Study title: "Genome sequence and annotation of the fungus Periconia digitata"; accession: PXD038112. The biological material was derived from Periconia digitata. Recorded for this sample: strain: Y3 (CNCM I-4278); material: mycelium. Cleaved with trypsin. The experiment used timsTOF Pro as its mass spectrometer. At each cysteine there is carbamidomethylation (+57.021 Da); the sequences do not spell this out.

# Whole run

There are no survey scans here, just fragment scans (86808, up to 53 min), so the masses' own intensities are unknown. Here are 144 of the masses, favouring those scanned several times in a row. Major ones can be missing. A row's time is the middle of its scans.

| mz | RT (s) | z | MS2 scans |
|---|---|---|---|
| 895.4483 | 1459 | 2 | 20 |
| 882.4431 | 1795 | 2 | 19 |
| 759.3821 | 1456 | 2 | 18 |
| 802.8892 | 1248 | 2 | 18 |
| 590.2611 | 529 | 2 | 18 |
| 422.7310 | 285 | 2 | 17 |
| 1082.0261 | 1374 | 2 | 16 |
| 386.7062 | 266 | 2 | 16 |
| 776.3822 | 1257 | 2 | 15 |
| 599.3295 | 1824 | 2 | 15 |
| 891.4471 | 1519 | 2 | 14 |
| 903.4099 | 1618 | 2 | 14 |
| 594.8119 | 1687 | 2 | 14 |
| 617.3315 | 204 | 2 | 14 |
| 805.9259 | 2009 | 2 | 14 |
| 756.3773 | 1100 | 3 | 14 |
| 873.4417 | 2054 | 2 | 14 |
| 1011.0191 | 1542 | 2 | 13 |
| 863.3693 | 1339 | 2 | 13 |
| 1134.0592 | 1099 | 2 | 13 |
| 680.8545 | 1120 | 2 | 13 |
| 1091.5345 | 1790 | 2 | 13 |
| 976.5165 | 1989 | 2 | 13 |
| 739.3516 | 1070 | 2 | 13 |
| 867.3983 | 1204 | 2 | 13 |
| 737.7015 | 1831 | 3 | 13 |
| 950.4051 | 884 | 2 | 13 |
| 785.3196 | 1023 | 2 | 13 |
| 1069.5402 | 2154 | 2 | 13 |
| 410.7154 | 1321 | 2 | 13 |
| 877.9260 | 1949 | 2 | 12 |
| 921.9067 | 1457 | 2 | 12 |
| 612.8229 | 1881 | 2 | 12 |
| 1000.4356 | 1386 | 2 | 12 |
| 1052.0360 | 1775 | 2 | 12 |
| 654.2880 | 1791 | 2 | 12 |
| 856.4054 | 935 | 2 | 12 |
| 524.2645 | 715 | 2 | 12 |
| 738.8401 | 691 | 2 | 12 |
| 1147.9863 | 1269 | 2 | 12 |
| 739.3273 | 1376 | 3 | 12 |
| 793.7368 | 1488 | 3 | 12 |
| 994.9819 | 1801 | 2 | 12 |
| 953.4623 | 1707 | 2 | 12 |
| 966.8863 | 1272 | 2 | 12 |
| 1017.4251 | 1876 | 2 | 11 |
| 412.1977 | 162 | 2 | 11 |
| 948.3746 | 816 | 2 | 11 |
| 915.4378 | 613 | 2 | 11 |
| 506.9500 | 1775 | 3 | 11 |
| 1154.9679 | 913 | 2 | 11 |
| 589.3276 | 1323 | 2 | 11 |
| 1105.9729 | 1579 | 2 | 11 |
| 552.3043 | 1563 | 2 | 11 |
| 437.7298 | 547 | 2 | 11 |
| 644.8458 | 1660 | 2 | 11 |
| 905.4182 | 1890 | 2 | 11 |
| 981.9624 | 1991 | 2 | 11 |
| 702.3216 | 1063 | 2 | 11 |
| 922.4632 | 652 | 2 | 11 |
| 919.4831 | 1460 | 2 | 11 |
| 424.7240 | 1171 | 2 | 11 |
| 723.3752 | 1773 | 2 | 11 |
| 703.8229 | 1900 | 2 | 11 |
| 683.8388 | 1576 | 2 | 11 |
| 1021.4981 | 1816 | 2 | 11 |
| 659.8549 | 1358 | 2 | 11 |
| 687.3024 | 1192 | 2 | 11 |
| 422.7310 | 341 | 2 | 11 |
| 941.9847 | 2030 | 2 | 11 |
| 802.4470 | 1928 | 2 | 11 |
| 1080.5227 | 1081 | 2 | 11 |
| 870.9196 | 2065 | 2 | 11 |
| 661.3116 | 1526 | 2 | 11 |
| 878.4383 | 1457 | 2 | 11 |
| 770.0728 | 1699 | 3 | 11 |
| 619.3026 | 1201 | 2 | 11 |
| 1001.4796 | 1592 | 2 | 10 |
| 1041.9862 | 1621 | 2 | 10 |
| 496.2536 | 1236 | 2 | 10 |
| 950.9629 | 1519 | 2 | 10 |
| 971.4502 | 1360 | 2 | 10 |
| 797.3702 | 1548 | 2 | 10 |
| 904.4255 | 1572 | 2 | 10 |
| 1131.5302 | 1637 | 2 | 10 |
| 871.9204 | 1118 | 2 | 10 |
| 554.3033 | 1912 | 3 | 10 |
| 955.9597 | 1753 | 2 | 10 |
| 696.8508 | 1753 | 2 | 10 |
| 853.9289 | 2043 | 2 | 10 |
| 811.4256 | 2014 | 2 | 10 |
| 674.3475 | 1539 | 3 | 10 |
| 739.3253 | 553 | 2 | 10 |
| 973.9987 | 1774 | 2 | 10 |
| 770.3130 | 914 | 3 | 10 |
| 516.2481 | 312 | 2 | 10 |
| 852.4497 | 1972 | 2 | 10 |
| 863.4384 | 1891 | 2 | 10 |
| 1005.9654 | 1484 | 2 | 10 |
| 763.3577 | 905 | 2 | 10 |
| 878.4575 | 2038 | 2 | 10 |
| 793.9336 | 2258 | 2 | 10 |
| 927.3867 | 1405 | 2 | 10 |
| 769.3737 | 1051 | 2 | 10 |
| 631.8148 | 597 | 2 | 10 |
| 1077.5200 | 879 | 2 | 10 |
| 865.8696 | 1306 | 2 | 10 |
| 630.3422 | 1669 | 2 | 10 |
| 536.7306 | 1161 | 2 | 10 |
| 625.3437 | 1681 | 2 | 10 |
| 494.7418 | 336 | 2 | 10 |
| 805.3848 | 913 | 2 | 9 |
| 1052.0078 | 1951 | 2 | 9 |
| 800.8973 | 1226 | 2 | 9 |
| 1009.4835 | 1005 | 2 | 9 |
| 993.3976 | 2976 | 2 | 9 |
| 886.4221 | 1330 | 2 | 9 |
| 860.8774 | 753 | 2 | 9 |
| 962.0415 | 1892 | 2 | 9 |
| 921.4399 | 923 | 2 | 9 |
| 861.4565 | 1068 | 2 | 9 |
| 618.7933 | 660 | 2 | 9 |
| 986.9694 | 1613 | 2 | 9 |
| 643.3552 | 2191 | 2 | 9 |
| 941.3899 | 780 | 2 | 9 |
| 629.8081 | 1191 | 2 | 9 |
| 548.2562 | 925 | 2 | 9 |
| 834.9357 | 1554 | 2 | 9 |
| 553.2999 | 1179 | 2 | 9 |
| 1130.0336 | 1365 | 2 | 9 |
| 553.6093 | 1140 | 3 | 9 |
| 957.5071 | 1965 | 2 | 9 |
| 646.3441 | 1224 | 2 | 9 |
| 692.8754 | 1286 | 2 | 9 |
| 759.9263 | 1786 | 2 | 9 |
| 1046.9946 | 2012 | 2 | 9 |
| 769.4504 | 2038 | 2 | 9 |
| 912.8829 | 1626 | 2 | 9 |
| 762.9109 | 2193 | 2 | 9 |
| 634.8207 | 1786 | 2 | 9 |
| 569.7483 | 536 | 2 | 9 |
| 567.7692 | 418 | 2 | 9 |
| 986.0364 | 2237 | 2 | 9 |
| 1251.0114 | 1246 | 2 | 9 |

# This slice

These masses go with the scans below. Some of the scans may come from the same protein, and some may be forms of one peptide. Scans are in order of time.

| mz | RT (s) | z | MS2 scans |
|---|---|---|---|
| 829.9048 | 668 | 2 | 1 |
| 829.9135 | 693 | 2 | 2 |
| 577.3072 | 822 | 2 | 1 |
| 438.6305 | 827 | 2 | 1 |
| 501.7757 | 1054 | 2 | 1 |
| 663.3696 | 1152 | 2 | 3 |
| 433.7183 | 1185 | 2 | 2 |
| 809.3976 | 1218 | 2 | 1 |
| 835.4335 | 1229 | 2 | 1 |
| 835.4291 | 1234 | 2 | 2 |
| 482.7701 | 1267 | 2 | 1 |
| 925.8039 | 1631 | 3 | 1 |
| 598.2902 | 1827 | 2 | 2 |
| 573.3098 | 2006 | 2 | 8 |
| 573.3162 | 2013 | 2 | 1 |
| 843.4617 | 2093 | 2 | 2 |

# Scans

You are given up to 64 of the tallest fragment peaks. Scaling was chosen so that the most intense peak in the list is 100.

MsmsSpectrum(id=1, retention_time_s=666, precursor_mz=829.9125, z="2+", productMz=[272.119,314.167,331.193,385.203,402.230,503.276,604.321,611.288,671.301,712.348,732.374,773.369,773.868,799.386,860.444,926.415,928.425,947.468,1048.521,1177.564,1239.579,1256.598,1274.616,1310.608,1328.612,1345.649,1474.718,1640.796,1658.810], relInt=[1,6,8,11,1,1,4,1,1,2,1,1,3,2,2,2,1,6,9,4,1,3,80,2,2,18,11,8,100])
Peak assignments: 331.19: y3 +PSK, 402.23: y4 +A, 503.28: y5 +T, 604.32: y6 +T, 732.37: y7 +Q, 860.44: y8 +Q, 947.47: y9 +S, 1048.52: y10 +T, 1177.56: y11 +E, 1274.62: y12 +P, 1345.65: y13 +A, 1474.72: y14 +E, 773.37: y15^2 +A, 314.17: b3 +IAE, 385.20: b4 +A, 611.29: b6 +PE, 712.35: b7 +T, 799.39: b8 +S, 1328.61: b13, 1256.60: y12-18, 1239.58: b12-18, 1310.61: b13-18, 1658.81: precursor, 272.12: AEA internal
Peptide call: IAEAPETSQQTTAPSK
Posterior probability: 99%
Other possibilities: none close

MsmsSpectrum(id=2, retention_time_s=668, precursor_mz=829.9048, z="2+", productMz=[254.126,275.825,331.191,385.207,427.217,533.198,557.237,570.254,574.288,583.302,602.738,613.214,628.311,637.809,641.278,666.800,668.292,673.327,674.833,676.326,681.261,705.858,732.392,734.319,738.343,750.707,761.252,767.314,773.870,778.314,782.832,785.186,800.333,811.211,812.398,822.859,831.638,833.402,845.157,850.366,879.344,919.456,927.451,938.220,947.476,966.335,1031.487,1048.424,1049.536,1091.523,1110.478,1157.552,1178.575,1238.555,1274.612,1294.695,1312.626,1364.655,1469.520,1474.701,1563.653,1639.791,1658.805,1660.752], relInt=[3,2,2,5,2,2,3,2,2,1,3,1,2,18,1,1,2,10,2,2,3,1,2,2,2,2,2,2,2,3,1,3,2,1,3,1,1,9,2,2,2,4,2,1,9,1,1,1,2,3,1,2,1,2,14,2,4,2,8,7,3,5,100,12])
Same precursor as scan 1 and at about the same time. Recurring here: that scan's b4, y3, y9, y12 and y14.
Peak assignments: 331.19: y3 +PSK, 732.39: y7, 947.48: y9 +SQ, 1274.61: y12 +PET, 637.81: y12^2, 673.33: y13^2 +A, 1474.70: y14 +E, 385.21: b4, 927.45: b9, 1031.49: y10-17
Peptide call: IAEAPETSQQTTAPSK
Posterior probability: 90%
Other possibilities: none close

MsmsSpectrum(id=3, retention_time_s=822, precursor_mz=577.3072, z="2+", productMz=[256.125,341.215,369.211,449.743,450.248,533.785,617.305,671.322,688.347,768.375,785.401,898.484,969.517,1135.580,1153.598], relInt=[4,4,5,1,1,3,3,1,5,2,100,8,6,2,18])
Peak assignments: 617.31: y5, 688.35: y6 +A, 785.40: y7 +P, 898.48: y8 +L, 449.74: y8^2, 969.52: y9 +A, 533.79: y10^2 +P, 256.13: b3 +SPA, 369.21: b4 +L, 671.32: y6-17, 768.38: y7-17, 341.22: a4, 1153.60: precursor
Peptide call: SPALPASHFAR
Posterior probability: 99%
Other possibilities: none close

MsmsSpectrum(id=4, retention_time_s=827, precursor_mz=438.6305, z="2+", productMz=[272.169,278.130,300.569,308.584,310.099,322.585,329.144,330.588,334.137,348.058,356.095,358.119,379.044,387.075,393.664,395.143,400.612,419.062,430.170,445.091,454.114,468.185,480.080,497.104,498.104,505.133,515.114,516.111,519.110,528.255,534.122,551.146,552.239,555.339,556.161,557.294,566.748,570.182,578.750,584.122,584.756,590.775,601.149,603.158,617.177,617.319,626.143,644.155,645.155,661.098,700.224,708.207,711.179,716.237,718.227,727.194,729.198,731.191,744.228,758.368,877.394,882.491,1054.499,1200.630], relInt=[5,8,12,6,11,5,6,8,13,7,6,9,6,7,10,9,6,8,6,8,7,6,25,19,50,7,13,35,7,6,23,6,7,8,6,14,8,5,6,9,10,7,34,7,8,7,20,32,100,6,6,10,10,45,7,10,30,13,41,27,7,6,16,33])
Peak assignments: 729.20: y6, 334.14: b3 +FEG, 644.16: b5 +QE[Cation:Fe], 711.18: y6-18, 626.14: b5-18
Peptide call: FEGQEVD plus an iron(III) ion in place of three protons (+52.911 Da), site not determined
Posterior probability: 40%
Other possibilities: none close

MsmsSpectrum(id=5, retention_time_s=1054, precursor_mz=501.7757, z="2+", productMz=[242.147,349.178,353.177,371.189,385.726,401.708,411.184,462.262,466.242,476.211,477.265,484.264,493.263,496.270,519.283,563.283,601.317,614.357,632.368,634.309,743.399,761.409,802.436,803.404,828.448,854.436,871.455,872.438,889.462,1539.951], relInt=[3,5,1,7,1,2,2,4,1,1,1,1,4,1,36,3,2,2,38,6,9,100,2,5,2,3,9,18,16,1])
Peak assignments: 349.18: y3 +SSR, 462.26: y4 +I, 519.28: y5 +G, 632.37: y6 +L, 761.41: y7 +E, 889.46: y8 +Q, 242.15: b2 +LQ, 371.19: b3 +E, 484.26: b4 +L, 828.45: b8, 614.36: y6-18, 743.40: y7-18, 871.46: y8-18, 872.44: y8-17, 353.18: b3-18, 493.26: precursor-17^2
Peptide call: LQELGISSR
Posterior probability: 99%
Other possibilities: none close

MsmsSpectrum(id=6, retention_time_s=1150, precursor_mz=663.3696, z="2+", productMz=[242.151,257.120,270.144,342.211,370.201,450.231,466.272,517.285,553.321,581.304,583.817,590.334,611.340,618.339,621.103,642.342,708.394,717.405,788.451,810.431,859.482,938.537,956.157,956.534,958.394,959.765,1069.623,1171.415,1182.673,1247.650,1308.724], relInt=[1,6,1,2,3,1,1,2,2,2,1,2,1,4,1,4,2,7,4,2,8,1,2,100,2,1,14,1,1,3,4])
Peak assignments: 517.29: y5, 618.34: y6 +T, 717.41: y7 +V, 788.45: y8 +A, 859.48: y9 +A, 956.53: y10 +P, 1069.62: y11 +L, 257.12: b3 +GAQ, 370.20: b4 +L, 708.39: b8, 938.54: y10-18, 590.33: y12-18^2, 450.23: b5-17, 342.21: a4, 270.14: TPA internal
Peptide call: GAQLPAAVTTTPAK
Posterior probability: 90%
Other possibilities: none close

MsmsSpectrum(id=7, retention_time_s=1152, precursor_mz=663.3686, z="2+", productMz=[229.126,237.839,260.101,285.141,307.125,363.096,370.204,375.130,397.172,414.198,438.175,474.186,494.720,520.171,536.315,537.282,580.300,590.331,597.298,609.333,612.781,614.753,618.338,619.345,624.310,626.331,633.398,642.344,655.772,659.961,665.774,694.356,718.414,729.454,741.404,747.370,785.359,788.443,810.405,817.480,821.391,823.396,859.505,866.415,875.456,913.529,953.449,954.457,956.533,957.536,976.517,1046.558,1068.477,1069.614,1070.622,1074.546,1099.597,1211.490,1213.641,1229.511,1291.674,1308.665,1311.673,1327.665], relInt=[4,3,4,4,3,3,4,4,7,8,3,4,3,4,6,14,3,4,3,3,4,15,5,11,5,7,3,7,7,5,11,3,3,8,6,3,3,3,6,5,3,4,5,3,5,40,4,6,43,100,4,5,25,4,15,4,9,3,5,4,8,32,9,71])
The same precursor as scan 6 and at about the same time. The peaks in common include that scan's b4, y6, y8, y10 and y11.
Peak assignments: 618.34: y6, 788.44: y8 +AV, 956.53: y10 +PA, 1069.61: y11 +L, 370.20: b4, 609.33: b7 +PAA, 590.33: y12-18^2, 229.13: a3
Peptide call: GAQLPAAVTTTPAK
Posterior probability: 90%
Other possibilities: none close

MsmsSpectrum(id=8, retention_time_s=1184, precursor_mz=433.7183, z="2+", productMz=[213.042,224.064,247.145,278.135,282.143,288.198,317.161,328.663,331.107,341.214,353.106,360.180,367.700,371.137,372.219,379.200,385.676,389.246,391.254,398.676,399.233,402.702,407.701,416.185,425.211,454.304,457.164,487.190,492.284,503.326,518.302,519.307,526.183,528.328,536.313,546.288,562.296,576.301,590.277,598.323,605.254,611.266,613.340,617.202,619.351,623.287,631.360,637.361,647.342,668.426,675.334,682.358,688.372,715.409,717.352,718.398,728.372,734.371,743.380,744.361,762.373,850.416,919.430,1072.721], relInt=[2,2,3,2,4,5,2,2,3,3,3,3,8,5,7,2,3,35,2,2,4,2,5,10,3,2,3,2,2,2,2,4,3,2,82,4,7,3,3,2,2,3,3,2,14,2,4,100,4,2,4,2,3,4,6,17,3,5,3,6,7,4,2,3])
Peak assignments: 288.20: y2 +LR, 389.25: y3 +T, 536.31: y4 +F, 637.36: y5 +T, 372.22: y3-17, 518.30: y4-18, 619.35: y5-18, 734.37: y6-17, 367.70: y6-17^2, 425.21: precursor-17^2
Peptide call: DNTFTLR
Posterior probability: 95%
Other possibilities: none close

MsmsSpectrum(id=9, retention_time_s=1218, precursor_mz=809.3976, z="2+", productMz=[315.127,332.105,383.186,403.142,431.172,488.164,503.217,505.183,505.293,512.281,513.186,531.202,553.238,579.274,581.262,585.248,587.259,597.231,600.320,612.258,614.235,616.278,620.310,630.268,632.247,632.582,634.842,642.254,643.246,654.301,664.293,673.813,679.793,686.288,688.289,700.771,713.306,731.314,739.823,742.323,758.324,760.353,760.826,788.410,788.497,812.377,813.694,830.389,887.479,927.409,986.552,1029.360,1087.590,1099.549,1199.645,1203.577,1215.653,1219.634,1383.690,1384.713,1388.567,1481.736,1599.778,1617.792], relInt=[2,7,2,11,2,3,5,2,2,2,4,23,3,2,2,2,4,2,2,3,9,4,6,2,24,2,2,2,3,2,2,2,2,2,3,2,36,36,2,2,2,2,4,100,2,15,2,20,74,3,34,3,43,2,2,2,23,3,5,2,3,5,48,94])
Peak assignments: 505.29: y5, 620.31: y6 +D, 788.41: y8 +PA, 887.48: y9 +V, 986.55: y10 +V, 1087.59: y11 +T, 1215.65: y12 +Q, 332.11: b3 +TDD, 403.14: b4 +A, 531.20: b5 +Q, 632.25: b6 +T, 731.31: b7 +V, 830.39: b8 +V, 634.84: y13-18^2, 1383.69: y14-18, 513.19: b5-18, 614.24: b6-18, 713.31: b7-18, 812.38: b8-18, 1617.79: precursor, 315.13: DAQ internal
Peptide call: TDDAQTVVPADVSTAK
Posterior probability: 90%
Other possibilities: none close

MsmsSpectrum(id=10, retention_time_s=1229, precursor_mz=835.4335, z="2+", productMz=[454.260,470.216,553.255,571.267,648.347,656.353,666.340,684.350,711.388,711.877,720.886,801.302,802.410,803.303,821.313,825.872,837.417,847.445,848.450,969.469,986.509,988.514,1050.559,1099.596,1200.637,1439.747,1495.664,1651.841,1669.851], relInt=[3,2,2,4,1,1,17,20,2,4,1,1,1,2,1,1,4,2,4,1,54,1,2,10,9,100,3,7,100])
Peak assignments: 802.41: y7, 986.51: y9 +PS, 1099.60: y10 +L, 1200.64: y11 +T, 1439.75: y14 +PAA, 470.22: b5, 571.27: b6 +T, 684.35: b7 +L, 969.47: b10 +PST, 711.39: y14-18^2, 711.88: y14-17^2, 553.26: b6-18, 666.34: b7-18, 656.35: a7, 1669.85: precursor, 454.26: PAATL internal
Peptide call: TEPAATLPSTQEPTVK
Posterior probability: 90%
Other possibilities: none close

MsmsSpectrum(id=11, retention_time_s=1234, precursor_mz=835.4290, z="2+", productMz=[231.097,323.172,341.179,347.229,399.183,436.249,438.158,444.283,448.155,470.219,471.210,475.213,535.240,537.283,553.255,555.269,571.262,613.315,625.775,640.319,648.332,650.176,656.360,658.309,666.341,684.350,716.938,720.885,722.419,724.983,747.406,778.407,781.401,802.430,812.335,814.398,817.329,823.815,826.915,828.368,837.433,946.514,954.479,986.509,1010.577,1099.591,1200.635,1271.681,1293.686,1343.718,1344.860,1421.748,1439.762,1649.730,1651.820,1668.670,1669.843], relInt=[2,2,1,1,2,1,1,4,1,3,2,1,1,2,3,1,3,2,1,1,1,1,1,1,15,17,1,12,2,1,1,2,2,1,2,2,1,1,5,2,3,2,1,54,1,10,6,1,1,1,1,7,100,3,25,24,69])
The same precursor as scan 10 and at about the same time. Shared peaks include that scan's b5, b6, b7, y9, y10, y11 and y14.
Peak assignments: 347.23: y3 +TVK, 444.28: y4 +P, 802.43: y7 +TQE, 986.51: y9 +PS, 1099.59: y10 +L, 1200.64: y11 +T, 1271.68: y12 +A, 1439.76: y14 +PA, 231.10: b2 +TE, 399.18: b4 +PA, 470.22: b5 +A, 571.26: b6 +T, 684.35: b7 +L, 781.40: b8 +P, 1421.75: y14-18, 553.26: b6-18, 666.34: b7-18, 656.36: a7, 826.92: precursor-17^2, 1669.84: precursor, 341.18: PAAT internal
Peptide call: TEPAATLPSTQEPTVK
Posterior probability: 99%
Other possibilities: none close

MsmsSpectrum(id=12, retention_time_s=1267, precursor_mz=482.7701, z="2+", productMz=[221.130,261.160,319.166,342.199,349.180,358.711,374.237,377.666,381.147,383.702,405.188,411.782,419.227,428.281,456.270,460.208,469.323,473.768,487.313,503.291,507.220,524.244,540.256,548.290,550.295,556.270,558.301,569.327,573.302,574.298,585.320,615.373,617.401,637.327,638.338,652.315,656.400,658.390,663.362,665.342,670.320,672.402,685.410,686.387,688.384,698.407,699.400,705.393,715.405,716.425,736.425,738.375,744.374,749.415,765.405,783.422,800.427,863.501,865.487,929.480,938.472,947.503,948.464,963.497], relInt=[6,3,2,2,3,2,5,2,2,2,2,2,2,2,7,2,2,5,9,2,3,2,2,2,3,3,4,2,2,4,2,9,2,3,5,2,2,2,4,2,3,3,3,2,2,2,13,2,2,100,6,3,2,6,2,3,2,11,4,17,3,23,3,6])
Peak assignments: 261.16: y2 +NK, 374.24: y3 +L, 487.31: y4 +I, 615.37: y5 +Q, 716.43: y6 +T, 358.71: y6^2, 863.50: y7 +F, 698.41: y6-18, 699.40: y6-17, 460.21: b4-18, 573.30: b5-18, 574.30: b5-17, 686.39: b6-18, 800.43: b7-18, 221.13: a2, 473.77: precursor-18^2
Peptide call: TFTQILNK
Posterior probability: 99%
Other possibilities: none close

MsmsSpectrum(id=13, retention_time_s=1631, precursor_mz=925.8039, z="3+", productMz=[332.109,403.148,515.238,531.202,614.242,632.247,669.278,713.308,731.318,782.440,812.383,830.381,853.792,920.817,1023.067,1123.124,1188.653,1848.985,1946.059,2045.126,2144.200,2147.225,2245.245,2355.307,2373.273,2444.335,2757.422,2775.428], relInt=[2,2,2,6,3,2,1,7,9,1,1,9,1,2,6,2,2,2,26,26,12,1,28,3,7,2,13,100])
Against scan 9, the neutral mass is about 1157.61 Da heavier. Recurring here: scan 9's b3, b4, b5, b6, b7 and b8. Moved by the same mass: scan 9's y8 to 1946.06 (y20 here), y9 to 2045.13 (y21 here), y10 to 2144.20 (y22 here), y11 to 2245.25 (y23 here), y12 to 2373.27 (y24 here).
Peak assignments: 782.44: y16^2, 1848.99: y19 +ADV, 1946.06: y20 +P, 2045.13: y21 +V, 1023.07: y21^2, 2144.20: y22 +V, 2245.25: y23 +T, 1123.12: y23^2, 2373.27: y24 +Q, 2444.34: y25 +A, 853.79: y26^3 +D, 332.11: b3 +TDD, 403.15: b4 +A, 531.20: b5 +Q, 632.25: b6 +T, 731.32: b7 +V, 830.38: b8 +V, 2355.31: y24-18, 614.24: b6-18, 713.31: b7-18, 812.38: b8-18, 2775.43: precursor
Peptide call: TDDAQTVVPADVSTAKPVEAPAPATPVK
Posterior probability: 90%
Other possibilities: none close

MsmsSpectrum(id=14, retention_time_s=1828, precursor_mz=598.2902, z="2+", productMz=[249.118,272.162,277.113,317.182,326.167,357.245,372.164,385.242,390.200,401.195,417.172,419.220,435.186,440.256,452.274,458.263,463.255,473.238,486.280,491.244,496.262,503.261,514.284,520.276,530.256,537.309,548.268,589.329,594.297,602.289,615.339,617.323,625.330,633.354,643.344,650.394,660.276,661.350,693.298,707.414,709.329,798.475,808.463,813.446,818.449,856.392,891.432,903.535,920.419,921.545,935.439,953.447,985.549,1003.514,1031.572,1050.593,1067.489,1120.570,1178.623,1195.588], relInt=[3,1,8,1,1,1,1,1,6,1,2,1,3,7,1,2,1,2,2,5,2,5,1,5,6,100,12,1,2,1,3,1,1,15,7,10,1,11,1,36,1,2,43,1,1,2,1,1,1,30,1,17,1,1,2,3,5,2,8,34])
Peak assignments: 594.30: y4, 709.33: y5 +D, 856.39: y6 +F, 953.45: y7 +P, 1067.49: y8 +N, 602.29: b5, 935.44: b7 +WF, 1195.59: precursor
Peptide call: KNPFDWFNK
Posterior probability: 90%
Other possibilities: none close

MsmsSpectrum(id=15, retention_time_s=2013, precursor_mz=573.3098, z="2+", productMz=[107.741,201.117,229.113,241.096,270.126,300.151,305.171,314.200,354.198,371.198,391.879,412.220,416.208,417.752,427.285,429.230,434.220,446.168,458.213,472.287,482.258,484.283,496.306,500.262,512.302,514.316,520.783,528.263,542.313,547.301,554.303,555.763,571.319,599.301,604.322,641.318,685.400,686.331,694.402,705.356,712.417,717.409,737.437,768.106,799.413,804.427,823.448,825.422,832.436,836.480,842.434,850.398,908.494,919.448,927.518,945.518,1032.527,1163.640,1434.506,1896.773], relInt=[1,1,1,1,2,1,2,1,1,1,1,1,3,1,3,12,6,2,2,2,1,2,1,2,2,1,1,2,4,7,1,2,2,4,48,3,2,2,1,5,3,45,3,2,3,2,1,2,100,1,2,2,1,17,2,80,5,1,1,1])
Peak assignments: 434.22: y4, 547.30: y5 +L, 604.32: y6 +G, 717.41: y7 +I, 832.44: y8 +D, 945.52: y9 +L, 314.20: b3 +SLL, 429.23: b4 +D, 542.31: b5 +I, 712.42: b7 +GL, 416.21: y4-18, 927.52: y9-18, 694.40: b7-18, 823.45: b8-18, 514.32: a5, 300.15: GLE internal
Peptide call: SLLDIGLEASK
Posterior probability: 90%
Other possibilities: none close

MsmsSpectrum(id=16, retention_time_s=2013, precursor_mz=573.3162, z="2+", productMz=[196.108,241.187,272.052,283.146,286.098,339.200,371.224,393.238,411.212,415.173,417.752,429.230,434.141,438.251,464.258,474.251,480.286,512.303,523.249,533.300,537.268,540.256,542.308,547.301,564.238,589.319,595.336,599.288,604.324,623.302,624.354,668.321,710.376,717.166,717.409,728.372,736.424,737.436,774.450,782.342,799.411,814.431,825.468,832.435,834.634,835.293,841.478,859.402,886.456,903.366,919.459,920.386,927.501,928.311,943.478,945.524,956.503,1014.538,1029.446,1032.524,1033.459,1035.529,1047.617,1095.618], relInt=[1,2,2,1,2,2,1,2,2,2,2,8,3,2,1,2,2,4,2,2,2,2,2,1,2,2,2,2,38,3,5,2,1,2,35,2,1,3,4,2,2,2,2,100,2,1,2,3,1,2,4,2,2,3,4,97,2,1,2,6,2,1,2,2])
The same precursor as scan 15 and at about the same time. The peaks in common include that scan's b4, b5, y5, y6, y7, y8 and y9.
Peak assignments: 547.30: y5, 604.32: y6 +G, 717.41: y7 +I, 832.44: y8 +D, 945.52: y9 +L, 429.23: b4, 542.31: b5 +I, 814.43: y8-18, 927.50: y9-18, 464.26: y9-18^2
Peptide call: SLLDIGLEASK
Posterior probability: 99%
Other possibilities: none close

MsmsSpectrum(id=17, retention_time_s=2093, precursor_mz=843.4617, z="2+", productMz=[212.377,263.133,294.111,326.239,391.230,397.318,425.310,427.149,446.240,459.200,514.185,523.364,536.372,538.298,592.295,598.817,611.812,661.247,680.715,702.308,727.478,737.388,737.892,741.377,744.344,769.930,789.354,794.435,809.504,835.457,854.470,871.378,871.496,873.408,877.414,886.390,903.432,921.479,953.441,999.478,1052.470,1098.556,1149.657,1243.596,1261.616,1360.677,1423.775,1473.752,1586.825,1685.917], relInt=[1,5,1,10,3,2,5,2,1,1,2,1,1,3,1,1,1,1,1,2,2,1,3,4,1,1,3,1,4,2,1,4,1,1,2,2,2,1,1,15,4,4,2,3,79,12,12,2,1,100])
Peak assignments: 263.13: y2 +PF, 391.23: y3 +K, 538.30: y4 +F, 877.41: y7 +HSD, 1261.62: y11, 1360.68: y12 +V, 1473.75: y13 +I, 737.39: y13^2, 1586.83: y14 +L, 326.24: b3 +VLI, 425.31: b4 +V, 809.50: b8, 1423.78: b13, 1243.60: y11-18, 1685.92: precursor
Peptide call: VLIVPLSSHSDFKPF
Posterior probability: 99%
Other possibilities: none close

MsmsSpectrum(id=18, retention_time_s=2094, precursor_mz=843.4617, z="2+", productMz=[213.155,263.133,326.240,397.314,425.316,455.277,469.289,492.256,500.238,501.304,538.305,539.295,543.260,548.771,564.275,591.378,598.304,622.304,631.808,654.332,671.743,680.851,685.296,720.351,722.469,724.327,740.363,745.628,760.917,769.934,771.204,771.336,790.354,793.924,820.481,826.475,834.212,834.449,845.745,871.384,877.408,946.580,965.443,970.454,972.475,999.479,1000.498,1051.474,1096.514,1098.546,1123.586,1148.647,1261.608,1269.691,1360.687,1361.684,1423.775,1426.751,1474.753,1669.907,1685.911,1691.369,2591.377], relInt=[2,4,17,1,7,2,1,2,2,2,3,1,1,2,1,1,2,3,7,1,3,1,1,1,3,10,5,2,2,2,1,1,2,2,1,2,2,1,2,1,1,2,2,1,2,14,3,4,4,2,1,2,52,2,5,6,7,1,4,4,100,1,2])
The same precursor as scan 17 and at about the same time. Shared peaks include scan 17's b3, b4, b13, y2, y4, y7, y11 and y12.
Peak assignments: 263.13: y2 +PF, 538.31: y4 +FK, 740.36: y6 +SD, 877.41: y7 +H, 1051.47: y9 +SS, 1261.61: y11 +PL, 1360.69: y12 +V, 680.85: y12^2, 793.92: y14^2 +LI, 213.16: b2 +VL, 326.24: b3 +I, 425.32: b4 +V, 722.47: b7 +PLS, 946.58: b9 +SH, 1148.65: b11 +SD, 1423.78: b13 +FK, 760.92: b14^2 +P, 622.30: y11-18^2, 397.31: a4, 834.45: precursor-18^2, 1685.91: precursor, 1361.68: y12 M+1
Peptide call: VLIVPLSSHSDFKPF
Posterior probability: 99%
Other possibilities: none close

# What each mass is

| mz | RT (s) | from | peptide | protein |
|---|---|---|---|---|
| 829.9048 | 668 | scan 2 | IAEAPETSQQTTAPSK | Rho-GAP domain-containing protein (A0A9W4XU89) |
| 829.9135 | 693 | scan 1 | IAEAPETSQQTTAPSK | Rho-GAP domain-containing protein (A0A9W4XU89) |
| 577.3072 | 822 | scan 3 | SPALPASHFAR | Rho-GAP domain-containing protein (A0A9W4XU89) |
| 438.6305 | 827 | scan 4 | FEGQEVD and an iron(III) ion in place of three protons (+52.911 Da), position not fixed by the fragments (only a guess) | glycine--tRNA ligase (A0A9W4UGK9), if the peptide is right |
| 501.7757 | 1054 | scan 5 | LQELGISSR | glycine--tRNA ligase (A0A9W4UGK9) |
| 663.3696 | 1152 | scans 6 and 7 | GAQLPAAVTTTPAK | Rho-GAP domain-containing protein (A0A9W4XU89) |
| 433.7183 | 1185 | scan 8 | DNTFTLR | glycine--tRNA ligase (A0A9W4UGK9) |
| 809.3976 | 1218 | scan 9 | TDDAQTVVPADVSTAK | Rho-GAP domain-containing protein (A0A9W4XU89) |
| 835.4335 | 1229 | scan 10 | TEPAATLPSTQEPTVK | Rho-GAP domain-containing protein (A0A9W4XU89) |
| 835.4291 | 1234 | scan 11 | TEPAATLPSTQEPTVK | Rho-GAP domain-containing protein (A0A9W4XU89) |
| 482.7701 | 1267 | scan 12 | TFTQILNK | Rho-GAP domain-containing protein (A0A9W4XU89) |
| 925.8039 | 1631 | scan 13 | TDDAQTVVPADVSTAKPVEAPAPATPVK | Rho-GAP domain-containing protein (A0A9W4XU89) |
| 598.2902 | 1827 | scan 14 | KNPFDWFNK | Rho-GAP domain-containing protein (A0A9W4XU89) |
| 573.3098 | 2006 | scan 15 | SLLDIGLEASK | Rho-GAP domain-containing protein (A0A9W4XU89) |
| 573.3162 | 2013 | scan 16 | SLLDIGLEASK | Rho-GAP domain-containing protein (A0A9W4XU89) |
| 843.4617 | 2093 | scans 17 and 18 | VLIVPLSSHSDFKPF | glycine--tRNA ligase (A0A9W4UGK9) |

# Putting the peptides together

- Scans 1, 2, 3, 6, 7, 9, 10, 11, 12, 13, 14, 15 and 16: 9 peptides of Rho-GAP domain-containing protein (PDIGIT_LOCUS14050, A0A9W4XU89). These scans cover residues 387-397, 412-441, 555-562, 749-757 and 870-924 of its 943 residues.
- Scans 5, 8, 17 and 18: 3 peptides of glycine--tRNA ligase (PDIGIT_LOCUS6980, A0A9W4UGK9). These scans cover residues 597-611, 619-627 and 660-666 of its 711 residues. Scan 4 may belong here too.